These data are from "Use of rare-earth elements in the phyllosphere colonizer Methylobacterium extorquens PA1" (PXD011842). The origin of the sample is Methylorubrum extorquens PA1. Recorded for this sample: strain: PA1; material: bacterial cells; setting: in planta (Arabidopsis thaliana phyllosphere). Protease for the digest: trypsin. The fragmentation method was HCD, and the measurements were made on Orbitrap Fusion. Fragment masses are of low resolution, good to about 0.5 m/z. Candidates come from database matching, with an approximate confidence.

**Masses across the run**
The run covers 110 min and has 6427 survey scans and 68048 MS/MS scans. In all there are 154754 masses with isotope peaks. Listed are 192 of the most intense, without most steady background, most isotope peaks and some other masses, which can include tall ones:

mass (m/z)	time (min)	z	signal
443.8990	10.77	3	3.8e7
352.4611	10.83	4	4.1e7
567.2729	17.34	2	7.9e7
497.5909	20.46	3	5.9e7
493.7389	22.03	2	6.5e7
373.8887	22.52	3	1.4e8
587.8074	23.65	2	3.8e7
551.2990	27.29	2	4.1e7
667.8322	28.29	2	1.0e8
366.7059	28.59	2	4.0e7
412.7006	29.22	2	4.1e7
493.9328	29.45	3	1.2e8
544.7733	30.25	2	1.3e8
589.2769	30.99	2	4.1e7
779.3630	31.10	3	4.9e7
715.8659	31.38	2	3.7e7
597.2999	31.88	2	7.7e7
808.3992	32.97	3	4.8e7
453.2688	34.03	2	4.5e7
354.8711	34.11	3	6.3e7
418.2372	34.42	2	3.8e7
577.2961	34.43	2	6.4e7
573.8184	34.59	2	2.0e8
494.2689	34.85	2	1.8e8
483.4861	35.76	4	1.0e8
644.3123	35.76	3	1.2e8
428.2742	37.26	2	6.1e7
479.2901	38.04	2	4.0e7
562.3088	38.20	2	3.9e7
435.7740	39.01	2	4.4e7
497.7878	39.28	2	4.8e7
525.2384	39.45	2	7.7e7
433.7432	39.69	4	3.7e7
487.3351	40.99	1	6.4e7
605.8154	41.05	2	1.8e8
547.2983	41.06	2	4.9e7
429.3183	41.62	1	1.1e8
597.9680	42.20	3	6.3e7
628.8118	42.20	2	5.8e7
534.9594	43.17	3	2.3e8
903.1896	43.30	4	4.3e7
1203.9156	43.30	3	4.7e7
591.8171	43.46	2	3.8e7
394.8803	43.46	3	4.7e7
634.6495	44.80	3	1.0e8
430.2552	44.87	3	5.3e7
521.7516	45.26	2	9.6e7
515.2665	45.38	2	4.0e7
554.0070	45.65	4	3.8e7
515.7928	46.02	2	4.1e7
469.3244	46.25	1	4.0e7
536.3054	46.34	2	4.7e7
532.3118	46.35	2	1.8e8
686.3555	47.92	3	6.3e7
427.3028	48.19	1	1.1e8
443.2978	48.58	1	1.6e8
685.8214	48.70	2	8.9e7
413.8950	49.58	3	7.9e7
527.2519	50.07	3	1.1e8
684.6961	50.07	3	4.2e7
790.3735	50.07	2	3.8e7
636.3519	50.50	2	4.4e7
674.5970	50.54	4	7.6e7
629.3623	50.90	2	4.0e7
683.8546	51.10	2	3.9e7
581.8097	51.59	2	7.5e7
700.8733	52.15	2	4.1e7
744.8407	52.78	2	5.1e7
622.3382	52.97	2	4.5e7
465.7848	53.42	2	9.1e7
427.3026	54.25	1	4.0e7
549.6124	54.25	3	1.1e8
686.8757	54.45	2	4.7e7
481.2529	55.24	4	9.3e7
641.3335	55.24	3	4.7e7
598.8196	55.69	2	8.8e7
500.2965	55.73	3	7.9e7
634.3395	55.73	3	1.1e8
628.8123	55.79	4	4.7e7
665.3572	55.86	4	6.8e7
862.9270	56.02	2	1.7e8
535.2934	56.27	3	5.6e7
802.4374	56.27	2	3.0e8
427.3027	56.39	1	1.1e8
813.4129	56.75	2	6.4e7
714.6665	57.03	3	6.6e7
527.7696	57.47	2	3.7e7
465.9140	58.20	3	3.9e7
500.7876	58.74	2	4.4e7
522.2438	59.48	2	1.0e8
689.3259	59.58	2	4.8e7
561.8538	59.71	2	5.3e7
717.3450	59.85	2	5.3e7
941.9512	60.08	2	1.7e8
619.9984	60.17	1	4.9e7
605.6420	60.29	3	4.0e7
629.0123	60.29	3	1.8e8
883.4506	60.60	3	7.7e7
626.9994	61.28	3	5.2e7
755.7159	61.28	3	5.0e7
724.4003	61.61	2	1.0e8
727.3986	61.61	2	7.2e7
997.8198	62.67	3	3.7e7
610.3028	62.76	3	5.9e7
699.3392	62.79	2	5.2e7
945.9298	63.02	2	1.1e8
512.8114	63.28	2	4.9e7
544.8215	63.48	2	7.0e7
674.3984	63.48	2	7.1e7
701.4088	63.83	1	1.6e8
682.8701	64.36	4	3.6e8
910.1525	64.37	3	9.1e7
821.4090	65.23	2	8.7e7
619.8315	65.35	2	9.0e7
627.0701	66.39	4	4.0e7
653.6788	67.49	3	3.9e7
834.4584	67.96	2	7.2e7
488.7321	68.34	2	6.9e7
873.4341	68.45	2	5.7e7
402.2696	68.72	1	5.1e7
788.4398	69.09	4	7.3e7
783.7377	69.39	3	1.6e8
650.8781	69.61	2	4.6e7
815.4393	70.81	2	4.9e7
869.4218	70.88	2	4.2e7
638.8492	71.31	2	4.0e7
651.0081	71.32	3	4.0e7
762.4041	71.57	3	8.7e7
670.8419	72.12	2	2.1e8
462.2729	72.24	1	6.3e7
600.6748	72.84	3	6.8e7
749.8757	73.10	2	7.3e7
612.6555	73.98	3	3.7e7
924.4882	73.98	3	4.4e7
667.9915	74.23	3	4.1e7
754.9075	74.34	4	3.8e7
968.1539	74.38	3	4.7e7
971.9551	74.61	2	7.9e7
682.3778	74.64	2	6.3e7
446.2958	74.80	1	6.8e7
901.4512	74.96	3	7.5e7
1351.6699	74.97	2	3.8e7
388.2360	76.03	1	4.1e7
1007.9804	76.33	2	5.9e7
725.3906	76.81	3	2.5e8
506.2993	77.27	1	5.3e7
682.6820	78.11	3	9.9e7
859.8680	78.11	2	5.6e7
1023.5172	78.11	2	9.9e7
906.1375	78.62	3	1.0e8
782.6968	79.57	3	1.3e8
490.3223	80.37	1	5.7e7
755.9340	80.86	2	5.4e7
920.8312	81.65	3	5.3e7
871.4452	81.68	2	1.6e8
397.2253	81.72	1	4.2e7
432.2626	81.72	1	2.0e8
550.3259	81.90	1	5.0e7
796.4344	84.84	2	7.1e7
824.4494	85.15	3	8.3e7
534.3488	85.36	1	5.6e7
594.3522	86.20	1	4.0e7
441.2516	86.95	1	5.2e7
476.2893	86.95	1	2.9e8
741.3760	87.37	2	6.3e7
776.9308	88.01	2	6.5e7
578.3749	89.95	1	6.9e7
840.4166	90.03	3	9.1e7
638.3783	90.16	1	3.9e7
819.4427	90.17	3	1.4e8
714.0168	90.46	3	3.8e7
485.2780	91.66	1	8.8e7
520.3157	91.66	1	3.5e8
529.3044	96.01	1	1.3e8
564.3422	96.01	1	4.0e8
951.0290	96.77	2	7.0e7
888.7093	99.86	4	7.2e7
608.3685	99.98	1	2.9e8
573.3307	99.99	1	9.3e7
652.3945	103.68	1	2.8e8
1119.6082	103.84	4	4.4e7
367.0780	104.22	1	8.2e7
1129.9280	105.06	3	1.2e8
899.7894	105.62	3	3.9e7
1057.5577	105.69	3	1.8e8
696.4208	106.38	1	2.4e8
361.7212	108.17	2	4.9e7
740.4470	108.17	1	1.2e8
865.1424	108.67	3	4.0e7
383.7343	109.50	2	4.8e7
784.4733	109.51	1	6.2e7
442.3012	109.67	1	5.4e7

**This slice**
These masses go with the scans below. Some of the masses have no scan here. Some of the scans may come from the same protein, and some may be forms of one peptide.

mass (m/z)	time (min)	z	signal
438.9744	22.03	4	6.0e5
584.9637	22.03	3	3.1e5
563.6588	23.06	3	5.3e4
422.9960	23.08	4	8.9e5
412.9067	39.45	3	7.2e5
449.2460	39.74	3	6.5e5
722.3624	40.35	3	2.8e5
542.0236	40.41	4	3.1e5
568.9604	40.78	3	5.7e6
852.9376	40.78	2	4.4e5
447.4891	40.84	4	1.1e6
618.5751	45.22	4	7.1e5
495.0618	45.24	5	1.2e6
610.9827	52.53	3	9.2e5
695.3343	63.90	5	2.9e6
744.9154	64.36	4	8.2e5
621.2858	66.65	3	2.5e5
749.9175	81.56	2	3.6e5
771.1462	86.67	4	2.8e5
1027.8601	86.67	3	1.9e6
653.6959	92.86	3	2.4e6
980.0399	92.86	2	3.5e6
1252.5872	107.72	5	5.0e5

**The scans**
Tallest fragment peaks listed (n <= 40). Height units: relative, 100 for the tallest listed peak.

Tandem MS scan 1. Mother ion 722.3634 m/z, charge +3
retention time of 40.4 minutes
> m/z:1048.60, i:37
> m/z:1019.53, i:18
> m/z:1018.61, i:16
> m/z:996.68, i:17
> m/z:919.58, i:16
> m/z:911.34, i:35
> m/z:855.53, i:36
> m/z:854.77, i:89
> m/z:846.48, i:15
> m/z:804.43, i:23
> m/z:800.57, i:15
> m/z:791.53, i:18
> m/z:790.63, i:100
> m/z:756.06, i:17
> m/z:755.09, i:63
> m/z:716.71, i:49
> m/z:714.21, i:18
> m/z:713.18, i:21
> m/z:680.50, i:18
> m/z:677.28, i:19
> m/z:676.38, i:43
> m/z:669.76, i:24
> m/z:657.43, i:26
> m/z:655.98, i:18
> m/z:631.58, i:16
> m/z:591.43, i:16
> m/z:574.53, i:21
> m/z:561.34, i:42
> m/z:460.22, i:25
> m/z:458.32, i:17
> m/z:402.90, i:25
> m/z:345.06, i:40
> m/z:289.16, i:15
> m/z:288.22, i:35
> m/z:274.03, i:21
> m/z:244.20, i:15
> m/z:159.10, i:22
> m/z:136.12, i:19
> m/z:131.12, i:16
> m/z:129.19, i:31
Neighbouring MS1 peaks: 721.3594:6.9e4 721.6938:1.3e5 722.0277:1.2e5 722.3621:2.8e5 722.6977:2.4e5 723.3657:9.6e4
Leading candidate: SADALKAPTYVEDKDSGELR
Confidence: very high
Alternative assignments: none found
Annotated peaks:
> m/z:1048.60, i:37, ion:y9
> m/z:1019.53, i:18, ion:?
> m/z:1018.61, i:16, ion:b10
> m/z:996.68, i:17, ion:?
> m/z:919.58, i:16, ion:y8
> m/z:911.34, i:35, ion:y16 2+
> m/z:855.53, i:36, ion:?
> m/z:854.77, i:89, ion:y15 2+
> m/z:846.48, i:15, ion:b16 2+
> m/z:804.43, i:23, ion:y7
> m/z:800.57, i:15, ion:?
> m/z:791.53, i:18, ion:?
> m/z:790.63, i:100, ion:y14 2+
> m/z:756.06, i:17, ion:?
> m/z:755.09, i:63, ion:y13 2+
> m/z:716.71, i:49, ion:prec-H2O 3+
> m/z:714.21, i:18, ion:?
> m/z:713.18, i:21, ion:?
> m/z:680.50, i:18, ion:?
> m/z:677.28, i:19, ion:y6 13C
> m/z:676.38, i:43, ion:y6
> m/z:669.76, i:24, ion:y18 3+
> m/z:657.43, i:26, ion:b7
> m/z:655.98, i:18, ion:y11 2+
> m/z:631.58, i:16, ion:y17 3+
> m/z:591.43, i:16, ion:?
> m/z:574.53, i:21, ion:y10 2+
> m/z:561.34, i:42, ion:y5
> m/z:460.22, i:25, ion:y8 2+
> m/z:458.32, i:17, ion:b5
> m/z:402.90, i:25, ion:y7 2+
> m/z:345.06, i:40, ion:b4
> m/z:289.16, i:15, ion:?
> m/z:288.22, i:35, ion:y2
> m/z:274.03, i:21, ion:b3
> m/z:244.20, i:15, ion:?
> m/z:159.10, i:22, ion:b2
> m/z:136.12, i:19, ion:Y immonium
> m/z:131.12, i:16, ion:a2
> m/z:129.19, i:31, ion:?

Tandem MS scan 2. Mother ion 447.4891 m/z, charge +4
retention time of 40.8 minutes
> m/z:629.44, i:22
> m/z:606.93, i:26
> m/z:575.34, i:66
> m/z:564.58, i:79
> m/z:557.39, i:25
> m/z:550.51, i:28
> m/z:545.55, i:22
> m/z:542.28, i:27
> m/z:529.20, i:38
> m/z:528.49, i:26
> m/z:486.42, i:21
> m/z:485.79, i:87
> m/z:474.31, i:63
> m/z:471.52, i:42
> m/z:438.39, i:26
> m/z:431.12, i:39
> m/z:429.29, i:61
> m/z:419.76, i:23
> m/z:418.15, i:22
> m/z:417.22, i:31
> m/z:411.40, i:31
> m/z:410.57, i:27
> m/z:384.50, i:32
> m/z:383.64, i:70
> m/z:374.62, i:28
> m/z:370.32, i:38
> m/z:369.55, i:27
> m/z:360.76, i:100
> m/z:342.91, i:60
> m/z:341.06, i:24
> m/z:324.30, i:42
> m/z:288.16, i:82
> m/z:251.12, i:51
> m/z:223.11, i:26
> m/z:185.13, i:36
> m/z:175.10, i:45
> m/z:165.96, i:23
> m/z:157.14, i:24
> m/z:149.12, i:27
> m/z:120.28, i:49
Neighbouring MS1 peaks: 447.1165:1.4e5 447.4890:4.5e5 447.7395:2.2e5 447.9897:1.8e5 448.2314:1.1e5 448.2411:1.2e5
Leading candidate: LHLHGAHFGIETGELR
Confidence: very high
Alternative assignments: none found
Annotated peaks:
> m/z:629.44, i:22, ion:b6
> m/z:606.93, i:26, ion:b11 2+
> m/z:575.34, i:66, ion:y5
> m/z:564.58, i:79, ion:?
> m/z:557.39, i:25, ion:?
> m/z:550.51, i:28, ion:?
> m/z:545.55, i:22, ion:?
> m/z:542.28, i:27, ion:b10 2+
> m/z:529.20, i:38, ion:?
> m/z:528.49, i:26, ion:?
> m/z:486.42, i:21, ion:?
> m/z:485.79, i:87, ion:b9 2+
> m/z:474.31, i:63, ion:y4
> m/z:471.52, i:42, ion:?
> m/z:438.39, i:26, ion:?
> m/z:431.12, i:39, ion:?
> m/z:429.29, i:61, ion:?
> m/z:419.76, i:23, ion:?
> m/z:418.15, i:22, ion:?
> m/z:417.22, i:31, ion:y3
> m/z:411.40, i:31, ion:?
> m/z:410.57, i:27, ion:y11 3+
> m/z:384.50, i:32, ion:?
> m/z:383.64, i:70, ion:?
> m/z:374.62, i:28, ion:?
> m/z:370.32, i:38, ion:?
> m/z:369.55, i:27, ion:?
> m/z:360.76, i:100, ion:?
> m/z:342.91, i:60, ion:?
> m/z:341.06, i:24, ion:?
> m/z:324.30, i:42, ion:?
> m/z:288.16, i:82, ion:y2
> m/z:251.12, i:51, ion:b2
> m/z:223.11, i:26, ion:a2
> m/z:185.13, i:36, ion:?
> m/z:175.10, i:45, ion:y1
> m/z:165.96, i:23, ion:?
> m/z:157.14, i:24, ion:y1-H2O
> m/z:149.12, i:27, ion:?
> m/z:120.28, i:49, ion:?

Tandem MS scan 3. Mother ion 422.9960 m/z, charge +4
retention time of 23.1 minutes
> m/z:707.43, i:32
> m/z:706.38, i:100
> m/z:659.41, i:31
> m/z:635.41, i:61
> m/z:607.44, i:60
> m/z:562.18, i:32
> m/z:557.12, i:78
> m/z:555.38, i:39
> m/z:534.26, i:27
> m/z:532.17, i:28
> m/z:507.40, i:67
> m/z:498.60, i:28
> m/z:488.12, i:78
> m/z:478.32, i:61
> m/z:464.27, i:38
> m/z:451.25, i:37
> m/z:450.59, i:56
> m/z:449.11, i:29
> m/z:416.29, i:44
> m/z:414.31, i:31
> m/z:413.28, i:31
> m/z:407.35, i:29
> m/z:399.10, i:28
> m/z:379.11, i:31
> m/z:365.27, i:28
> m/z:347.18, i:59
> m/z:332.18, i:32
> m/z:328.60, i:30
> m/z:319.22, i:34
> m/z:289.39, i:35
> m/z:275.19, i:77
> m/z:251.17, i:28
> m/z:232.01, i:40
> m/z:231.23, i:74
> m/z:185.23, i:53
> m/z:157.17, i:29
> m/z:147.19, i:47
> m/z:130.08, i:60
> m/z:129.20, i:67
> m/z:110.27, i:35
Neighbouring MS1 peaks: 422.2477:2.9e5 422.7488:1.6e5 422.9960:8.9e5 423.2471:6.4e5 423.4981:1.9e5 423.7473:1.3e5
Leading candidate: VKHIVVLGHATC(cam)GGIK
Confidence: very high
Alternative assignments: none found
Annotated peaks:
> m/z:707.43, i:32, ion:y7 13C
> m/z:706.38, i:100, ion:y7
> m/z:659.41, i:31, ion:?
> m/z:635.41, i:61, ion:y6
> m/z:607.44, i:60, ion:?
> m/z:562.18, i:32, ion:?
> m/z:557.12, i:78, ion:y11 2+
> m/z:555.38, i:39, ion:?
> m/z:534.26, i:27, ion:y5
> m/z:532.17, i:28, ion:?
> m/z:507.40, i:67, ion:y10 2+
> m/z:498.60, i:28, ion:y10-H2O 2+ or y10-NH3 2+
> m/z:488.12, i:78, ion:?
> m/z:478.32, i:61, ion:b4
> m/z:464.27, i:38, ion:?
> m/z:451.25, i:37, ion:?
> m/z:450.59, i:56, ion:?
> m/z:449.11, i:29, ion:?
> m/z:416.29, i:44, ion:?
> m/z:414.31, i:31, ion:?
> m/z:413.28, i:31, ion:?
> m/z:407.35, i:29, ion:?
> m/z:399.10, i:28, ion:?
> m/z:379.11, i:31, ion:?
> m/z:365.27, i:28, ion:b3
> m/z:347.18, i:59, ion:?
> m/z:332.18, i:32, ion:?
> m/z:328.60, i:30, ion:?
> m/z:319.22, i:34, ion:?
> m/z:289.39, i:35, ion:b5 2+
> m/z:275.19, i:77, ion:?
> m/z:251.17, i:28, ion:?
> m/z:232.01, i:40, ion:?
> m/z:231.23, i:74, ion:?
> m/z:185.23, i:53, ion:?
> m/z:157.17, i:29, ion:?
> m/z:147.19, i:47, ion:y1
> m/z:130.08, i:60, ion:?
> m/z:129.20, i:67, ion:?
> m/z:110.27, i:35, ion:H immonium

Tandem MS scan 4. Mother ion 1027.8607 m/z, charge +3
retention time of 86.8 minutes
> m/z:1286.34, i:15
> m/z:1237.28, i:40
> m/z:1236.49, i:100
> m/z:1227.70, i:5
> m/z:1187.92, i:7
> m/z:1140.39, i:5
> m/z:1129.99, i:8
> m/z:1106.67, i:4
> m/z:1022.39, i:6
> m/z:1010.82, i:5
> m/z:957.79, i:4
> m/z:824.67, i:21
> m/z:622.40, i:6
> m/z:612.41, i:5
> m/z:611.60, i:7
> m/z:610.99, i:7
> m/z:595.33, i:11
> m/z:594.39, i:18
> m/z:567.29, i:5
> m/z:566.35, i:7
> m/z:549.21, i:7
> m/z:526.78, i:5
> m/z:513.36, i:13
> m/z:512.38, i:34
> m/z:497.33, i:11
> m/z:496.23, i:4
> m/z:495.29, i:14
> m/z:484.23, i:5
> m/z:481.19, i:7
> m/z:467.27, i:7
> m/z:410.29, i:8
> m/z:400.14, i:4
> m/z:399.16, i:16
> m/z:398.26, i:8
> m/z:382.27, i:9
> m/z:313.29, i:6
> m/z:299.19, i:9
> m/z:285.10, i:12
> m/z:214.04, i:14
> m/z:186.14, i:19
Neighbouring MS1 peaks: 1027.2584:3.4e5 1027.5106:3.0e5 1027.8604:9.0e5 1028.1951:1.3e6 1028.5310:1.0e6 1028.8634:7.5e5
Leading candidate: NVANIVPPSQPDGAYHGTSSAIEFAVQALK
Confidence: low
Alternative assignments: none found
Annotated peaks:
> m/z:1286.34, i:15, ion:?
> m/z:1237.28, i:40, ion:?
> m/z:1236.49, i:100, ion:y24 2+
> m/z:1227.70, i:5, ion:?
> m/z:1187.92, i:7, ion:?
> m/z:1140.39, i:5, ion:?
> m/z:1129.99, i:8, ion:y22-H2O 2+
> m/z:1106.67, i:4, ion:?
> m/z:1022.39, i:6, ion:?
> m/z:1010.82, i:5, ion:?
> m/z:957.79, i:4, ion:?
> m/z:824.67, i:21, ion:y24 3+
> m/z:622.40, i:6, ion:?
> m/z:612.41, i:5, ion:?
> m/z:611.60, i:7, ion:?
> m/z:610.99, i:7, ion:?
> m/z:595.33, i:11, ion:?
> m/z:594.39, i:18, ion:b6-NH3
> m/z:567.29, i:5, ion:?
> m/z:566.35, i:7, ion:?
> m/z:549.21, i:7, ion:?
> m/z:526.78, i:5, ion:?
> m/z:513.36, i:13, ion:b5 13C
> m/z:512.38, i:34, ion:b5
> m/z:497.33, i:11, ion:?
> m/z:496.23, i:4, ion:b5-NH3 13C
> m/z:495.29, i:14, ion:b5-NH3
> m/z:484.23, i:5, ion:a5
> m/z:481.19, i:7, ion:?
> m/z:467.27, i:7, ion:?
> m/z:410.29, i:8, ion:?
> m/z:400.14, i:4, ion:b4 13C
> m/z:399.16, i:16, ion:b4
> m/z:398.26, i:8, ion:?
> m/z:382.27, i:9, ion:b4-NH3
> m/z:313.29, i:6, ion:y3-H2O
> m/z:299.19, i:9, ion:?
> m/z:285.10, i:12, ion:b3
> m/z:214.04, i:14, ion:b2
> m/z:186.14, i:19, ion:a2

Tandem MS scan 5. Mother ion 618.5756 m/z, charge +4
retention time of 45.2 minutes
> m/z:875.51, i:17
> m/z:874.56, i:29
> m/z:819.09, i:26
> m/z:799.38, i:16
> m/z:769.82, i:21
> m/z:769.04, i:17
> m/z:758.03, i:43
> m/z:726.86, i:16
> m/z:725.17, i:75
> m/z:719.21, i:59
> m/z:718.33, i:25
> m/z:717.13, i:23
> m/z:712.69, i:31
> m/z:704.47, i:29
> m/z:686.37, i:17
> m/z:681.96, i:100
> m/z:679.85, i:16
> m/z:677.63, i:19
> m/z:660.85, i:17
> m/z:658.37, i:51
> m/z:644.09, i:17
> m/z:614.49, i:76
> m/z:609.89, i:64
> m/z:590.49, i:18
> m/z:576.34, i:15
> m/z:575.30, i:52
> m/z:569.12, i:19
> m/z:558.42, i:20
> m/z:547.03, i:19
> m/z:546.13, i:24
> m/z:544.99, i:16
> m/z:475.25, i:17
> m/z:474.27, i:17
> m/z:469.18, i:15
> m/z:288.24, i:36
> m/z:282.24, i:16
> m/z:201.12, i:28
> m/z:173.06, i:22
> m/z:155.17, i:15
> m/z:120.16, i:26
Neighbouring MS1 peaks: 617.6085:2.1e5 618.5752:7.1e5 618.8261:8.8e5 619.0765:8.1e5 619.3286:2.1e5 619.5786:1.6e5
Relative to scan 2, this peptide measures about 684.35 Da heavier. Recurring here: that scan's y2, y4 and y5.
Leading candidate: EAVEAGKLHLHGAHFGIETGELR
Confidence: very high
Alternative assignments: none found
Annotated peaks:
> m/z:875.51, i:17, ion:y8 13C
> m/z:874.56, i:29, ion:y8
> m/z:819.09, i:26, ion:b16-H2O 2+
> m/z:799.38, i:16, ion:b15 2+ or y7-H2O
> m/z:769.82, i:21, ion:?
> m/z:769.04, i:17, ion:y14 2+
> m/z:758.03, i:43, ion:y21 3+
> m/z:726.86, i:16, ion:?
> m/z:725.17, i:75, ion:?
> m/z:719.21, i:59, ion:?
> m/z:718.33, i:25, ion:?
> m/z:717.13, i:23, ion:b14-H2O 2+
> m/z:712.69, i:31, ion:y13 2+
> m/z:704.47, i:29, ion:y6
> m/z:686.37, i:17, ion:y6-H2O
> m/z:681.96, i:100, ion:y19 3+
> m/z:679.85, i:16, ion:?
> m/z:677.63, i:19, ion:?
> m/z:660.85, i:17, ion:?
> m/z:658.37, i:51, ion:y18 3+
> m/z:644.09, i:17, ion:y12 2+
> m/z:614.49, i:76, ion:prec-H2O 4+
> m/z:609.89, i:64, ion:?
> m/z:590.49, i:18, ion:?
> m/z:576.34, i:15, ion:y5 13C
> m/z:575.30, i:52, ion:y5
> m/z:569.12, i:19, ion:?
> m/z:558.42, i:20, ion:?
> m/z:547.03, i:19, ion:?
> m/z:546.13, i:24, ion:?
> m/z:544.99, i:16, ion:?
> m/z:475.25, i:17, ion:?
> m/z:474.27, i:17, ion:y4
> m/z:469.18, i:15, ion:?
> m/z:288.24, i:36, ion:y2
> m/z:282.24, i:16, ion:b3-H2O
> m/z:201.12, i:28, ion:b2
> m/z:173.06, i:22, ion:a2
> m/z:155.17, i:15, ion:?
> m/z:120.16, i:26, ion:F immonium

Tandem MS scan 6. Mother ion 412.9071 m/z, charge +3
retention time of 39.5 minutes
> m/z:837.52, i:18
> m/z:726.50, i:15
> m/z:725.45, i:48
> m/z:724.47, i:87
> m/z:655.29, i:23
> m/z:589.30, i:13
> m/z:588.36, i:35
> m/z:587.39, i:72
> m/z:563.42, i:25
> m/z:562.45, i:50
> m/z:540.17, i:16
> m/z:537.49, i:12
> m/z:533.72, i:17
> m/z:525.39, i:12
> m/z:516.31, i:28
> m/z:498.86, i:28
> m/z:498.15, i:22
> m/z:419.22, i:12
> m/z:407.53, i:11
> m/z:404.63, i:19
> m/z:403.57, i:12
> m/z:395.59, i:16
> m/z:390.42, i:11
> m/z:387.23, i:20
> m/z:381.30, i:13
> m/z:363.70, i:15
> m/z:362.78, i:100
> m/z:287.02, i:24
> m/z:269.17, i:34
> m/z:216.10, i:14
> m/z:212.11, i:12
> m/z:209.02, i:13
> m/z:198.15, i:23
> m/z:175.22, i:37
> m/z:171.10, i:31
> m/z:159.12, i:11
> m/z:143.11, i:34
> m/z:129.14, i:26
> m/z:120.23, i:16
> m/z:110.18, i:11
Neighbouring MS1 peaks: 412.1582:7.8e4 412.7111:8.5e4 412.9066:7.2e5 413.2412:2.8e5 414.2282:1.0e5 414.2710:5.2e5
Leading candidate: IGASALHAELVR
Confidence: low
Alternative assignments: LGASALHAELVR, low
Mass alone cannot separate the I and L versions.
Annotated peaks under the best match:
> m/z:837.52, i:18, ion:y7
> m/z:726.50, i:15, ion:?
> m/z:725.45, i:48, ion:y6 13C
> m/z:724.47, i:87, ion:y6
> m/z:655.29, i:23, ion:?
> m/z:589.30, i:13, ion:?
> m/z:588.36, i:35, ion:y5 13C
> m/z:587.39, i:72, ion:y5
> m/z:563.42, i:25, ion:?
> m/z:562.45, i:50, ion:y11 2+
> m/z:540.17, i:16, ion:?
> m/z:537.49, i:12, ion:?
> m/z:533.72, i:17, ion:y10 2+
> m/z:525.39, i:12, ion:?
> m/z:516.31, i:28, ion:y4
> m/z:498.86, i:28, ion:?
> m/z:498.15, i:22, ion:?
> m/z:419.22, i:12, ion:y7 2+
> m/z:407.53, i:11, ion:?
> m/z:404.63, i:19, ion:?
> m/z:403.57, i:12, ion:?
> m/z:395.59, i:16, ion:?
> m/z:390.42, i:11, ion:?
> m/z:387.23, i:20, ion:y3
> m/z:381.30, i:13, ion:?
> m/z:363.70, i:15, ion:?
> m/z:362.78, i:100, ion:y6 2+
> m/z:287.02, i:24, ion:?
> m/z:269.17, i:34, ion:?
> m/z:216.10, i:14, ion:?
> m/z:212.11, i:12, ion:?
> m/z:209.02, i:13, ion:?
> m/z:198.15, i:23, ion:?
> m/z:175.22, i:37, ion:y1
> m/z:171.10, i:31, ion:b2
> m/z:159.12, i:11, ion:?
> m/z:143.11, i:34, ion:a2
> m/z:129.14, i:26, ion:?
> m/z:120.23, i:16, ion:?
> m/z:110.18, i:11, ion:H immonium

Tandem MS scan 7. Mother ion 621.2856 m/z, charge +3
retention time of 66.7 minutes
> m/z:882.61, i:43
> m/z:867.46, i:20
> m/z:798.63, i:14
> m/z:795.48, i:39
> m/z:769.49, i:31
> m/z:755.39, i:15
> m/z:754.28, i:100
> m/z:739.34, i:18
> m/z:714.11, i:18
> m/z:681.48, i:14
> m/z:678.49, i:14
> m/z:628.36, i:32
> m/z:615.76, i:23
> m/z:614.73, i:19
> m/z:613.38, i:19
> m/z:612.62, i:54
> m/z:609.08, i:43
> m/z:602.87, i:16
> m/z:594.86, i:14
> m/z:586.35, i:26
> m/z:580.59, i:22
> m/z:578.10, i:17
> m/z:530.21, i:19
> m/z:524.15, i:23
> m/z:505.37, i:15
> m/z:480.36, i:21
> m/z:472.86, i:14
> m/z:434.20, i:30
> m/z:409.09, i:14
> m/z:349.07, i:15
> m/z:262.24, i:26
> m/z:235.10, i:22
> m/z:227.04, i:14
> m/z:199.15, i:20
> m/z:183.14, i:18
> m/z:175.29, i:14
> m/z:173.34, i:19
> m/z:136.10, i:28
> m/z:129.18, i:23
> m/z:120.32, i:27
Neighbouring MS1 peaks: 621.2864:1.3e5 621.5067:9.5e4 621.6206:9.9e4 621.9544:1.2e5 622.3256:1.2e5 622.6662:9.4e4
Leading candidate: EGQEPEVLLIGC(cam)C(cam)DSR
Confidence: high
Alternative assignments: none found
Annotated peaks:
> m/z:882.61, i:43, ion:b8
> m/z:867.46, i:20, ion:y7
> m/z:798.63, i:14, ion:?
> m/z:795.48, i:39, ion:?
> m/z:769.49, i:31, ion:b7
> m/z:755.39, i:15, ion:y6 13C
> m/z:754.28, i:100, ion:y6
> m/z:739.34, i:18, ion:?
> m/z:714.11, i:18, ion:?
> m/z:681.48, i:14, ion:?
> m/z:678.49, i:14, ion:?
> m/z:628.36, i:32, ion:?
> m/z:615.76, i:23, ion:prec-H2O 3+
> m/z:614.73, i:19, ion:?
> m/z:613.38, i:19, ion:?
> m/z:612.62, i:54, ion:?
> m/z:609.08, i:43, ion:?
> m/z:602.87, i:16, ion:?
> m/z:594.86, i:14, ion:?
> m/z:586.35, i:26, ion:?
> m/z:580.59, i:22, ion:?
> m/z:578.10, i:17, ion:?
> m/z:530.21, i:19, ion:?
> m/z:524.15, i:23, ion:?
> m/z:505.37, i:15, ion:?
> m/z:480.36, i:21, ion:?
> m/z:472.86, i:14, ion:?
> m/z:434.20, i:30, ion:?
> m/z:409.09, i:14, ion:?
> m/z:349.07, i:15, ion:?
> m/z:262.24, i:26, ion:y2
> m/z:235.10, i:22, ion:?
> m/z:227.04, i:14, ion:?
> m/z:199.15, i:20, ion:?
> m/z:183.14, i:18, ion:?
> m/z:175.29, i:14, ion:y1
> m/z:173.34, i:19, ion:?
> m/z:136.10, i:28, ion:?
> m/z:129.18, i:23, ion:?
> m/z:120.32, i:27, ion:?

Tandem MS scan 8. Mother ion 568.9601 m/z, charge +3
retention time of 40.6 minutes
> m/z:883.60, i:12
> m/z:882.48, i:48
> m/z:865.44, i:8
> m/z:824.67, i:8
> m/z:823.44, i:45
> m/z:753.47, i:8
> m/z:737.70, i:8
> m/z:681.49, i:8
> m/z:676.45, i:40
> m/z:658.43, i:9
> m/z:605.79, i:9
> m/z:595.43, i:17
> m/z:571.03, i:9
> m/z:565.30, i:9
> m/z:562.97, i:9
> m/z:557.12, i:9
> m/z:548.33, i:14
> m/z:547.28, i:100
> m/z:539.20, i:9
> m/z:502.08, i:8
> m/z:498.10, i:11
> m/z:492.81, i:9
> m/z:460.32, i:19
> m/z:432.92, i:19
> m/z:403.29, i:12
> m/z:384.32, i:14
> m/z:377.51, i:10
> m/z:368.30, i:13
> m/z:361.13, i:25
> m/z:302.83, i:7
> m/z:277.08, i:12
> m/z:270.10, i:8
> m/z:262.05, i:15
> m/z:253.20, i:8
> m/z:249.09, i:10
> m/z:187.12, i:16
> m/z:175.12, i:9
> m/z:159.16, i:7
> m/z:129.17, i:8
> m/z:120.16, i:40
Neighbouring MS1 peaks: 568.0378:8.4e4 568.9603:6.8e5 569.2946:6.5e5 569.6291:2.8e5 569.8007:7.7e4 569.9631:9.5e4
Leading candidate: IRNPNTGEFESVVSR
Confidence: very high
Alternative assignments: none found
Annotated peaks:
> m/z:883.60, i:12, ion:b8 13C
> m/z:882.48, i:48, ion:b8
> m/z:865.44, i:8, ion:b8-NH3
> m/z:824.67, i:8, ion:?
> m/z:823.44, i:45, ion:y7
> m/z:753.47, i:8, ion:b7
> m/z:737.70, i:8, ion:?
> m/z:681.49, i:8, ion:?
> m/z:676.45, i:40, ion:y6
> m/z:658.43, i:9, ion:y6-H2O
> m/z:605.79, i:9, ion:?
> m/z:595.43, i:17, ion:b5
> m/z:571.03, i:9, ion:b10-H2O 2+
> m/z:565.30, i:9, ion:?
> m/z:562.97, i:9, ion:?
> m/z:557.12, i:9, ion:?
> m/z:548.33, i:14, ion:y5 13C
> m/z:547.28, i:100, ion:y5
> m/z:539.20, i:9, ion:?
> m/z:502.08, i:8, ion:?
> m/z:498.10, i:11, ion:?
> m/z:492.81, i:9, ion:?
> m/z:460.32, i:19, ion:y4
> m/z:432.92, i:19, ion:b8-H2O 2+
> m/z:403.29, i:12, ion:?
> m/z:384.32, i:14, ion:b3
> m/z:377.51, i:10, ion:b7 2+
> m/z:368.30, i:13, ion:b7-H2O 2+
> m/z:361.13, i:25, ion:y3
> m/z:302.83, i:7, ion:?
> m/z:277.08, i:12, ion:?
> m/z:270.10, i:8, ion:b2
> m/z:262.05, i:15, ion:y2
> m/z:253.20, i:8, ion:b2-NH3
> m/z:249.09, i:10, ion:?
> m/z:187.12, i:16, ion:?
> m/z:175.12, i:9, ion:y1
> m/z:159.16, i:7, ion:?
> m/z:129.17, i:8, ion:?
> m/z:120.16, i:40, ion:F immonium

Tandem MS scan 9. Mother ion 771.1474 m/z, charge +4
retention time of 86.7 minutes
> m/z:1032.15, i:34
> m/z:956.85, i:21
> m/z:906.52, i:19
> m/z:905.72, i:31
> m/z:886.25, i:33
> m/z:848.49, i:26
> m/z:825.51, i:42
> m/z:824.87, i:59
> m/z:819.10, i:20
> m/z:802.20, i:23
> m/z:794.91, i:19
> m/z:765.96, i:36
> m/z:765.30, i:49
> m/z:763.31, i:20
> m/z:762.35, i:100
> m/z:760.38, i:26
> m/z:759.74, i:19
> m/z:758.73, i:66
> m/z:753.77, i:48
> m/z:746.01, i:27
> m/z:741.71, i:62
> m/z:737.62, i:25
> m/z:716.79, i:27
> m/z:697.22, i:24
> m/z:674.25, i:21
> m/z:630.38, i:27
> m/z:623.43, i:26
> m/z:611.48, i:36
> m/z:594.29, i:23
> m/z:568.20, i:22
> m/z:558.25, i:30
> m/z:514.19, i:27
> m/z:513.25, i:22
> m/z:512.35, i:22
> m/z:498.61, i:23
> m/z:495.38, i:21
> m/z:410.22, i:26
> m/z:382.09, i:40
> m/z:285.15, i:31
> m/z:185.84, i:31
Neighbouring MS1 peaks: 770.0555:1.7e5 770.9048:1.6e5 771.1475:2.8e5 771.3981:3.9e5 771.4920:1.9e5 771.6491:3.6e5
Leading candidate: NVANIVPPSQPDGAYHGTSSAIEFAVQALK
Confidence: high
Alternative assignments: none found
Annotated peaks:
> m/z:1032.15, i:34, ion:?
> m/z:956.85, i:21, ion:?
> m/z:906.52, i:19, ion:y8 13C
> m/z:905.72, i:31, ion:y8
> m/z:886.25, i:33, ion:?
> m/z:848.49, i:26, ion:?
> m/z:825.51, i:42, ion:?
> m/z:824.87, i:59, ion:y24 3+
> m/z:819.10, i:20, ion:?
> m/z:802.20, i:23, ion:?
> m/z:794.91, i:19, ion:?
> m/z:765.96, i:36, ion:?
> m/z:765.30, i:49, ion:?
> m/z:763.31, i:20, ion:?
> m/z:762.35, i:100, ion:b15 2+
> m/z:760.38, i:26, ion:?
> m/z:759.74, i:19, ion:?
> m/z:758.73, i:66, ion:?
> m/z:753.77, i:48, ion:?
> m/z:746.01, i:27, ion:?
> m/z:741.71, i:62, ion:?
> m/z:737.62, i:25, ion:?
> m/z:716.79, i:27, ion:?
> m/z:697.22, i:24, ion:?
> m/z:674.25, i:21, ion:?
> m/z:630.38, i:27, ion:?
> m/z:623.43, i:26, ion:?
> m/z:611.48, i:36, ion:b6 or y6-H2O
> m/z:594.29, i:23, ion:b6-NH3
> m/z:568.20, i:22, ion:?
> m/z:558.25, i:30, ion:y5
> m/z:514.19, i:27, ion:?
> m/z:513.25, i:22, ion:?
> m/z:512.35, i:22, ion:b5
> m/z:498.61, i:23, ion:?
> m/z:495.38, i:21, ion:b5-NH3
> m/z:410.22, i:26, ion:?
> m/z:382.09, i:40, ion:?
> m/z:285.15, i:31, ion:b3
> m/z:185.84, i:31, ion:?

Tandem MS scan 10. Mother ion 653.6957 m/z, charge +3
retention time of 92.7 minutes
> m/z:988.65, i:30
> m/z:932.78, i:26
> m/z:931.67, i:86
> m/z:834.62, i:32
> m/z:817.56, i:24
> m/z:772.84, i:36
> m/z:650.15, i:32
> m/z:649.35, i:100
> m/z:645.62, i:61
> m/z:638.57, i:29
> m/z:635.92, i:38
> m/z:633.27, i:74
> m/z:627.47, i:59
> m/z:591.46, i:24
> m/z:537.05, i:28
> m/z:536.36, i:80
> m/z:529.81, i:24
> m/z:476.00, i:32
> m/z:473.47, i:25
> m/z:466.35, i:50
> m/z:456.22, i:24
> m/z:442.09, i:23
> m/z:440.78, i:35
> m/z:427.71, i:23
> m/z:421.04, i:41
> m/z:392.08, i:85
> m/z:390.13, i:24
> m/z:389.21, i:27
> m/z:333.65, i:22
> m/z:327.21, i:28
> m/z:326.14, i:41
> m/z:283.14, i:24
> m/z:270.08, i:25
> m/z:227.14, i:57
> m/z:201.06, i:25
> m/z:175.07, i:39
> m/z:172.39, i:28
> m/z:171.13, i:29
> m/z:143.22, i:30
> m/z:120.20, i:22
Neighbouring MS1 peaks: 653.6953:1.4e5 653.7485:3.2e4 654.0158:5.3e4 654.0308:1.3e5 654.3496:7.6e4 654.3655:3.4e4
Leading candidate: VAPEVIFNTGPGQIFTIR
Confidence: high
Alternative assignments: none found
Annotated peaks:
> m/z:988.65, i:30, ion:y9
> m/z:932.78, i:26, ion:y8 13C
> m/z:931.67, i:86, ion:y8
> m/z:834.62, i:32, ion:y7
> m/z:817.56, i:24, ion:y7-NH3
> m/z:772.84, i:36, ion:?
> m/z:650.15, i:32, ion:y5 13C
> m/z:649.35, i:100, ion:y5
> m/z:645.62, i:61, ion:?
> m/z:638.57, i:29, ion:?
> m/z:635.92, i:38, ion:?
> m/z:633.27, i:74, ion:?
> m/z:627.47, i:59, ion:?
> m/z:591.46, i:24, ion:b6-H2O
> m/z:537.05, i:28, ion:?
> m/z:536.36, i:80, ion:y4
> m/z:529.81, i:24, ion:?
> m/z:476.00, i:32, ion:?
> m/z:473.47, i:25, ion:?
> m/z:466.35, i:50, ion:y8 2+
> m/z:456.22, i:24, ion:?
> m/z:442.09, i:23, ion:?
> m/z:440.78, i:35, ion:?
> m/z:427.71, i:23, ion:?
> m/z:421.04, i:41, ion:?
> m/z:392.08, i:85, ion:?
> m/z:390.13, i:24, ion:?
> m/z:389.21, i:27, ion:y3
> m/z:333.65, i:22, ion:?
> m/z:327.21, i:28, ion:?
> m/z:326.14, i:41, ion:?
> m/z:283.14, i:24, ion:?
> m/z:270.08, i:25, ion:y2-H2O
> m/z:227.14, i:57, ion:?
> m/z:201.06, i:25, ion:?
> m/z:175.07, i:39, ion:y1
> m/z:172.39, i:28, ion:?
> m/z:171.13, i:29, ion:b2
> m/z:143.22, i:30, ion:a2
> m/z:120.20, i:22, ion:F immonium

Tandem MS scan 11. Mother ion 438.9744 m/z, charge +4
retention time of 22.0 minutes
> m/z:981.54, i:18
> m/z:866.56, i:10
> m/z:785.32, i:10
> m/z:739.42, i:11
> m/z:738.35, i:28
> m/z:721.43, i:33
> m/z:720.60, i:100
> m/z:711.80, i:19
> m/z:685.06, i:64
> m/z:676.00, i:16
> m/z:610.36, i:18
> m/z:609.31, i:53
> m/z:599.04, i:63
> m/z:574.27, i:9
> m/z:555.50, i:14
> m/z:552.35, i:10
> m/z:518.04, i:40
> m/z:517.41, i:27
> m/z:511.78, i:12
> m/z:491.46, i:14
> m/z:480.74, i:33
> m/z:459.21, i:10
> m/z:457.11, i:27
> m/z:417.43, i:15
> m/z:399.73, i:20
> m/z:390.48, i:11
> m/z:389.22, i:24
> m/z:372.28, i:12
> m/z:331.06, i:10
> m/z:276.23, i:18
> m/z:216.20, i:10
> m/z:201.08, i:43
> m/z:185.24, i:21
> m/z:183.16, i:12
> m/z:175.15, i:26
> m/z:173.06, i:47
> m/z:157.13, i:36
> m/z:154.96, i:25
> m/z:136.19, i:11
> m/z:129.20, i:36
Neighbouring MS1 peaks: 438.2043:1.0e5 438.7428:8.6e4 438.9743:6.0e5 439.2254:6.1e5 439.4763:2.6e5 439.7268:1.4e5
Leading candidate: LAEAGDSKDKEGYLTR
Confidence: very high
Alternative assignments: none found
Annotated peaks:
> m/z:981.54, i:18, ion:y8
> m/z:866.56, i:10, ion:y7
> m/z:785.32, i:10, ion:y14 2+
> m/z:739.42, i:11, ion:?
> m/z:738.35, i:28, ion:y6
> m/z:721.43, i:33, ion:?
> m/z:720.60, i:100, ion:y13 2+
> m/z:711.80, i:19, ion:?
> m/z:685.06, i:64, ion:y12 2+
> m/z:676.00, i:16, ion:y12-H2O 2+
> m/z:610.36, i:18, ion:y5 13C
> m/z:609.31, i:53, ion:y5
> m/z:599.04, i:63, ion:y10 2+
> m/z:574.27, i:9, ion:?
> m/z:555.50, i:14, ion:y9 2+
> m/z:552.35, i:10, ion:y4
> m/z:518.04, i:40, ion:?
> m/z:517.41, i:27, ion:?
> m/z:511.78, i:12, ion:?
> m/z:491.46, i:14, ion:y8 2+
> m/z:480.74, i:33, ion:y13 3+
> m/z:459.21, i:10, ion:?
> m/z:457.11, i:27, ion:y12 3+
> m/z:417.43, i:15, ion:?
> m/z:399.73, i:20, ion:y10 3+
> m/z:390.48, i:11, ion:?
> m/z:389.22, i:24, ion:y3
> m/z:372.28, i:12, ion:y3-NH3
> m/z:331.06, i:10, ion:?
> m/z:276.23, i:18, ion:y2
> m/z:216.20, i:10, ion:?
> m/z:201.08, i:43, ion:?
> m/z:185.24, i:21, ion:b2
> m/z:183.16, i:12, ion:?
> m/z:175.15, i:26, ion:y1
> m/z:173.06, i:47, ion:?
> m/z:157.13, i:36, ion:a2 or y1-H2O
> m/z:154.96, i:25, ion:?
> m/z:136.19, i:11, ion:Y immonium
> m/z:129.20, i:36, ion:?

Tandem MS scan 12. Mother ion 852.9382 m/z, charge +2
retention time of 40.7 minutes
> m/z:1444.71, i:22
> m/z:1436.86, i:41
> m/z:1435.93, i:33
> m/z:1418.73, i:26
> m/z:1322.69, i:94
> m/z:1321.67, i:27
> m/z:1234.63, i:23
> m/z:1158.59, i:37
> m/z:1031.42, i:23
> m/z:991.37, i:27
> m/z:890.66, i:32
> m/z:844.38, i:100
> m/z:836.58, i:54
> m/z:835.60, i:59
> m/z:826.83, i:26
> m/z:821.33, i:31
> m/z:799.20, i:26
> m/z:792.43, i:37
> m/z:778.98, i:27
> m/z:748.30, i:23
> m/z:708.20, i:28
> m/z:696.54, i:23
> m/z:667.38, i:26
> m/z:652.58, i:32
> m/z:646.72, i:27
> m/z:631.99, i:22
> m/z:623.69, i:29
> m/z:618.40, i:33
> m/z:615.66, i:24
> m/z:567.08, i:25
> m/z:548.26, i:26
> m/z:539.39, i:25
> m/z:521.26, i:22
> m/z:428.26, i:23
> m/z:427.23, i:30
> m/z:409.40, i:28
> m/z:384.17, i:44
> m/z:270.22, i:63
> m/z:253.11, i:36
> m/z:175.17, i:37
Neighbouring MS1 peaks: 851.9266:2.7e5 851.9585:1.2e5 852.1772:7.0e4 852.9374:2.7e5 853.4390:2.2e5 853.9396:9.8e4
The same neutral mass as scan 8, in a different charge state and at about the same time. The peaks in common include scan 8's b2, b3 and y1.
Leading candidate: IRNPNTGEFESVVSR
Confidence: high
Alternative assignments: none found
Annotated peaks:
> m/z:1444.71, i:22, ion:?
> m/z:1436.86, i:41, ion:?
> m/z:1435.93, i:33, ion:?
> m/z:1418.73, i:26, ion:y13-NH3
> m/z:1322.69, i:94, ion:?
> m/z:1321.67, i:27, ion:y12
> m/z:1234.63, i:23, ion:?
> m/z:1158.59, i:37, ion:b10
> m/z:1031.42, i:23, ion:?
> m/z:991.37, i:27, ion:?
> m/z:890.66, i:32, ion:?
> m/z:844.38, i:100, ion:prec-H2O 2+
> m/z:836.58, i:54, ion:?
> m/z:835.60, i:59, ion:?
> m/z:826.83, i:26, ion:?
> m/z:821.33, i:31, ion:?
> m/z:799.20, i:26, ion:?
> m/z:792.43, i:37, ion:?
> m/z:778.98, i:27, ion:?
> m/z:748.30, i:23, ion:?
> m/z:708.20, i:28, ion:?
> m/z:696.54, i:23, ion:b6
> m/z:667.38, i:26, ion:?
> m/z:652.58, i:32, ion:?
> m/z:646.72, i:27, ion:?
> m/z:631.99, i:22, ion:?
> m/z:623.69, i:29, ion:?
> m/z:618.40, i:33, ion:?
> m/z:615.66, i:24, ion:?
> m/z:567.08, i:25, ion:?
> m/z:548.26, i:26, ion:?
> m/z:539.39, i:25, ion:?
> m/z:521.26, i:22, ion:?
> m/z:428.26, i:23, ion:?
> m/z:427.23, i:30, ion:?
> m/z:409.40, i:28, ion:?
> m/z:384.17, i:44, ion:b3
> m/z:270.22, i:63, ion:b2
> m/z:253.11, i:36, ion:b2-NH3
> m/z:175.17, i:37, ion:y1

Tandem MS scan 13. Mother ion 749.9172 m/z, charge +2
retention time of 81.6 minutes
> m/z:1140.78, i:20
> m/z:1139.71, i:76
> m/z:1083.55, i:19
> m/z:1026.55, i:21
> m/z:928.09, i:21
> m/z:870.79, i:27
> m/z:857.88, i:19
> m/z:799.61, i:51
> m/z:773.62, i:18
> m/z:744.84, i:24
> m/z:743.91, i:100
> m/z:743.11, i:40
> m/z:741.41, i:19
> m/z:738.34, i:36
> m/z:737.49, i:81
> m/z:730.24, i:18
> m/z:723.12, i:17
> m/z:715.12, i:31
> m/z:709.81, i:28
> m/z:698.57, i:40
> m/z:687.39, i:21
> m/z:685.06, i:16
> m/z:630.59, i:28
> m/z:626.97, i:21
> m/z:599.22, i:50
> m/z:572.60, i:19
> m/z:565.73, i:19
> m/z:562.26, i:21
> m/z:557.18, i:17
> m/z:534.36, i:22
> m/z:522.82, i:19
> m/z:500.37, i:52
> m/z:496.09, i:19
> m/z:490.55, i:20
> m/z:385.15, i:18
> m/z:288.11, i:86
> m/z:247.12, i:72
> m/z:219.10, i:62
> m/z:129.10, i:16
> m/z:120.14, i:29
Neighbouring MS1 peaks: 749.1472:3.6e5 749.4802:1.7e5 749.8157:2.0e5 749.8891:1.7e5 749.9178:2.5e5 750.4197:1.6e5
Leading candidate: FVLGPDATVVPDLR
Confidence: very high
Alternative assignments: none found
Annotated peaks:
> m/z:1140.78, i:20, ion:y11 13C
> m/z:1139.71, i:76, ion:y11
> m/z:1083.55, i:19, ion:?
> m/z:1026.55, i:21, ion:?
> m/z:928.09, i:21, ion:?
> m/z:870.79, i:27, ion:y8
> m/z:857.88, i:19, ion:?
> m/z:799.61, i:51, ion:y7
> m/z:773.62, i:18, ion:?
> m/z:744.84, i:24, ion:?
> m/z:743.91, i:100, ion:?
> m/z:743.11, i:40, ion:?
> m/z:741.41, i:19, ion:?
> m/z:738.34, i:36, ion:?
> m/z:737.49, i:81, ion:?
> m/z:730.24, i:18, ion:?
> m/z:723.12, i:17, ion:?
> m/z:715.12, i:31, ion:?
> m/z:709.81, i:28, ion:?
> m/z:698.57, i:40, ion:y6
> m/z:687.39, i:21, ion:?
> m/z:685.06, i:16, ion:?
> m/z:630.59, i:28, ion:?
> m/z:626.97, i:21, ion:y12 2+
> m/z:599.22, i:50, ion:y5
> m/z:572.60, i:19, ion:?
> m/z:565.73, i:19, ion:?
> m/z:562.26, i:21, ion:?
> m/z:557.18, i:17, ion:?
> m/z:534.36, i:22, ion:?
> m/z:522.82, i:19, ion:?
> m/z:500.37, i:52, ion:y4
> m/z:496.09, i:19, ion:?
> m/z:490.55, i:20, ion:?
> m/z:385.15, i:18, ion:?
> m/z:288.11, i:86, ion:y2
> m/z:247.12, i:72, ion:b2
> m/z:219.10, i:62, ion:a2
> m/z:129.10, i:16, ion:?
> m/z:120.14, i:29, ion:?

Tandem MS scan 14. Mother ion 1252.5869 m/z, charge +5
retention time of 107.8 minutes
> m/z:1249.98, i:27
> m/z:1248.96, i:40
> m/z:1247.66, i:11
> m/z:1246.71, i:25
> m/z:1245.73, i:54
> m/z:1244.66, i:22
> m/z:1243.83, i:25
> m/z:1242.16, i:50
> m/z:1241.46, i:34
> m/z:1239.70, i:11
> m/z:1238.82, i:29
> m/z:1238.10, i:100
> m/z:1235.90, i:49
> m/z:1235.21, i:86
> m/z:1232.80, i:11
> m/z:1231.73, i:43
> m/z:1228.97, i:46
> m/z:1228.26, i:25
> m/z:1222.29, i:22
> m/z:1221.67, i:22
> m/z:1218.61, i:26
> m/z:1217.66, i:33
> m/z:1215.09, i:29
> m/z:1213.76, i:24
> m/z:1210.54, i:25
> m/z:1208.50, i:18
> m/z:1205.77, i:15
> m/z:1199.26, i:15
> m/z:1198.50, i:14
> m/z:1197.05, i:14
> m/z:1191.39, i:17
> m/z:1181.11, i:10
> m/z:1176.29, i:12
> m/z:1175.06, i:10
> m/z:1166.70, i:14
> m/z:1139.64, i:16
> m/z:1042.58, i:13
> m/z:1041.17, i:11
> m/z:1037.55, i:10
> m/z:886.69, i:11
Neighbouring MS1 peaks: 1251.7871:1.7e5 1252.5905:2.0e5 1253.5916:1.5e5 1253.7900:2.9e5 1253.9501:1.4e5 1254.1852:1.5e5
Leading candidate: unassigned

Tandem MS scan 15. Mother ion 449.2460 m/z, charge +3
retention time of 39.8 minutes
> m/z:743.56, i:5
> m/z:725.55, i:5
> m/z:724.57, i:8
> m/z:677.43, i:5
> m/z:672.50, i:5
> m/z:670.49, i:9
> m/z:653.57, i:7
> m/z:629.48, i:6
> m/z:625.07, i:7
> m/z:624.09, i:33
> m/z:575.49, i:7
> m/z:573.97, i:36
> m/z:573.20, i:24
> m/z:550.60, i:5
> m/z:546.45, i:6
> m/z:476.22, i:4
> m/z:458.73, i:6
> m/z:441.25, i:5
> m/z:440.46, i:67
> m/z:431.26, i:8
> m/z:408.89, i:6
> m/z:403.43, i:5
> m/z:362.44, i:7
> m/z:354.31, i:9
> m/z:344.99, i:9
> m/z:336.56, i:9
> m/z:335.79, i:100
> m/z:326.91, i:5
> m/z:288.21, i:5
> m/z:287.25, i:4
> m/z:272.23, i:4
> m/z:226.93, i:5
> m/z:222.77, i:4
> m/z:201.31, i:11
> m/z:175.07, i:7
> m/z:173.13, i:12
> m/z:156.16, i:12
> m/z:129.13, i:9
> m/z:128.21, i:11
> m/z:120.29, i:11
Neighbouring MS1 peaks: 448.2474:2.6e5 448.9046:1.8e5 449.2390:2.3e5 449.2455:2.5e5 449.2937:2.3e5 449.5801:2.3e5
Leading candidate: VTGGFVDPELRR
Confidence: very high
Alternative assignments: none found
Annotated peaks:
> m/z:743.56, i:5, ion:?
> m/z:725.55, i:5, ion:?
> m/z:724.57, i:8, ion:?
> m/z:677.43, i:5, ion:?
> m/z:672.50, i:5, ion:?
> m/z:670.49, i:9, ion:y5
> m/z:653.57, i:7, ion:?
> m/z:629.48, i:6, ion:?
> m/z:625.07, i:7, ion:?
> m/z:624.09, i:33, ion:y11 2+
> m/z:575.49, i:7, ion:?
> m/z:573.97, i:36, ion:?
> m/z:573.20, i:24, ion:y4 or y10 2+
> m/z:550.60, i:5, ion:?
> m/z:546.45, i:6, ion:?
> m/z:476.22, i:4, ion:?
> m/z:458.73, i:6, ion:?
> m/z:441.25, i:5, ion:?
> m/z:440.46, i:67, ion:?
> m/z:431.26, i:8, ion:?
> m/z:408.89, i:6, ion:?
> m/z:403.43, i:5, ion:?
> m/z:362.44, i:7, ion:?
> m/z:354.31, i:9, ion:?
> m/z:344.99, i:9, ion:y8 3+
> m/z:336.56, i:9, ion:?
> m/z:335.79, i:100, ion:y5 2+
> m/z:326.91, i:5, ion:?
> m/z:288.21, i:5, ion:?
> m/z:287.25, i:4, ion:?
> m/z:272.23, i:4, ion:?
> m/z:226.93, i:5, ion:?
> m/z:222.77, i:4, ion:?
> m/z:201.31, i:11, ion:b2
> m/z:175.07, i:7, ion:y1
> m/z:173.13, i:12, ion:a2
> m/z:156.16, i:12, ion:?
> m/z:129.13, i:9, ion:?
> m/z:128.21, i:11, ion:?
> m/z:120.29, i:11, ion:F immonium

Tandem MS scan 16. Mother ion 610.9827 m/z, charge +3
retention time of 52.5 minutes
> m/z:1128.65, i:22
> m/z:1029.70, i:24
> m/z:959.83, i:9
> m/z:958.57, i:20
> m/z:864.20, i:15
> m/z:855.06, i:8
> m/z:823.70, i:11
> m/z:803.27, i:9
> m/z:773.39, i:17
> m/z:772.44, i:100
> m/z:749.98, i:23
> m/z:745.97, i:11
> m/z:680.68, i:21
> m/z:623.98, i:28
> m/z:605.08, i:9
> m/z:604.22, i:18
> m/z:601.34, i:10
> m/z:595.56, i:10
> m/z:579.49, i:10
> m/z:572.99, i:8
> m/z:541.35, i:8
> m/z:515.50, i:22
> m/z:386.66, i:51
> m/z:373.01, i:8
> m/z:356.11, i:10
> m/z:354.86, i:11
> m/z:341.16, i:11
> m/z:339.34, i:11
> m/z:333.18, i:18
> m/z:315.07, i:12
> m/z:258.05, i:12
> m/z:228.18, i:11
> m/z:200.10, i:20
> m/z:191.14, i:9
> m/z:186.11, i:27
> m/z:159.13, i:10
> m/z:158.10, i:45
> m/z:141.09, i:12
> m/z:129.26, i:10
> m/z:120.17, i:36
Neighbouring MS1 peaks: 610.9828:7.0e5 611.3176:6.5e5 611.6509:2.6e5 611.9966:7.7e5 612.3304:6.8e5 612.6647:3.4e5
Leading candidate: NAFGAEIVASVPADEKGR
Confidence: high
Alternative assignments: none found
Annotated peaks:
> m/z:1128.65, i:22, ion:y11
> m/z:1029.70, i:24, ion:y10
> m/z:959.83, i:9, ion:?
> m/z:958.57, i:20, ion:y9
> m/z:864.20, i:15, ion:?
> m/z:855.06, i:8, ion:?
> m/z:823.70, i:11, ion:y16 2+
> m/z:803.27, i:9, ion:?
> m/z:773.39, i:17, ion:y7 13C
> m/z:772.44, i:100, ion:y7
> m/z:749.98, i:23, ion:y15 2+
> m/z:745.97, i:11, ion:?
> m/z:680.68, i:21, ion:?
> m/z:623.98, i:28, ion:?
> m/z:605.08, i:9, ion:y5 13C
> m/z:604.22, i:18, ion:y5
> m/z:601.34, i:10, ion:?
> m/z:595.56, i:10, ion:?
> m/z:579.49, i:10, ion:?
> m/z:572.99, i:8, ion:?
> m/z:541.35, i:8, ion:?
> m/z:515.50, i:22, ion:y10 2+
> m/z:386.66, i:51, ion:y7 2+
> m/z:373.01, i:8, ion:?
> m/z:356.11, i:10, ion:?
> m/z:354.86, i:11, ion:?
> m/z:341.16, i:11, ion:?
> m/z:339.34, i:11, ion:?
> m/z:333.18, i:18, ion:b3
> m/z:315.07, i:12, ion:?
> m/z:258.05, i:12, ion:?
> m/z:228.18, i:11, ion:?
> m/z:200.10, i:20, ion:?
> m/z:191.14, i:9, ion:?
> m/z:186.11, i:27, ion:b2
> m/z:159.13, i:10, ion:?
> m/z:158.10, i:45, ion:a2
> m/z:141.09, i:12, ion:?
> m/z:129.26, i:10, ion:?
> m/z:120.17, i:36, ion:F immonium

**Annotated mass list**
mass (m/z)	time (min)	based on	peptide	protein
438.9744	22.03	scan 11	LAEAGDSKDKEGYLTR	Carbonic anhydrase (A0A1S1P8B6)
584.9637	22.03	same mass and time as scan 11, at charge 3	LAEAGDSKDKEGYLTR	Carbonic anhydrase (A0A1S1P8B6)
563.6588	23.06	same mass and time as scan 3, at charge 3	VKHIVVLGHATC(cam)GGIK	Carbonic anhydrase (A0A1S1P8B6)
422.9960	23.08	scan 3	VKHIVVLGHATC(cam)GGIK	Carbonic anhydrase (A0A1S1P8B6)
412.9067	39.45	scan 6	IGASALHAELVR (I or L uncertain)	deoC
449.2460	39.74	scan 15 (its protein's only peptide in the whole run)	VTGGFVDPELRR	glutathione transferase (A0A2N9AN00) (rests on one peptide)
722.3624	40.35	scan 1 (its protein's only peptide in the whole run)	SADALKAPTYVEDKDSGELR	rpmF (rests on one peptide)
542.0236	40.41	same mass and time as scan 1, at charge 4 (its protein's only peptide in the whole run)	SADALKAPTYVEDKDSGELR	rpmF (rests on one peptide)
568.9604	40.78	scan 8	IRNPNTGEFESVVSR	Carbonic anhydrase (A0A1S1P8B6)
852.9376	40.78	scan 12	IRNPNTGEFESVVSR	Carbonic anhydrase (A0A1S1P8B6)
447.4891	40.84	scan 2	LHLHGAHFGIETGELR	Carbonic anhydrase (A0A1S1P8B6)
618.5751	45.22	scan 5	EAVEAGKLHLHGAHFGIETGELR	Carbonic anhydrase (A0A1S1P8B6)
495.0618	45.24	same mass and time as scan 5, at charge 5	EAVEAGKLHLHGAHFGIETGELR	Carbonic anhydrase (A0A1S1P8B6)
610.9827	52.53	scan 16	NAFGAEIVASVPADEKGR	Glyoxalase (A0A1S1P643)
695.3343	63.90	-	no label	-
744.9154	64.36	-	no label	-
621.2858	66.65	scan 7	EGQEPEVLLIGC(cam)C(cam)DSR	Carbonic anhydrase (A0A1S1P8B6)
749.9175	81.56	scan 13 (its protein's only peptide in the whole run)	FVLGPDATVVPDLR	RNA-binding protein (A0AAX3WPW6) (rests on one peptide)
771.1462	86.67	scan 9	NVANIVPPSQPDGAYHGTSSAIEFAVQALK	Carbonic anhydrase (A0A1S1P8B6)
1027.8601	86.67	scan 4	NVANIVPPSQPDGAYHGTSSAIEFAVQALK (uncertain)	Carbonic anhydrase (A0A1S1P8B6), if the peptide is right
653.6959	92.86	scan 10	VAPEVIFNTGPGQIFTIR	Carbonic anhydrase (A0A1S1P8B6)
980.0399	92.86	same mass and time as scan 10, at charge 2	VAPEVIFNTGPGQIFTIR	Carbonic anhydrase (A0A1S1P8B6)
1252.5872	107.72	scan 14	no label	-

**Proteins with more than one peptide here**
- Scans 2, 3, 5, 7, 8, 9, 10, 11 and 12: 8 peptides of Carbonic anhydrase (BK022_14205, A0A1S1P8B6, Methylorubrum extorquens). These scans cover residues 31-110, 139-154 and 175-212 of its 228 residues. Scan 4 may belong here too.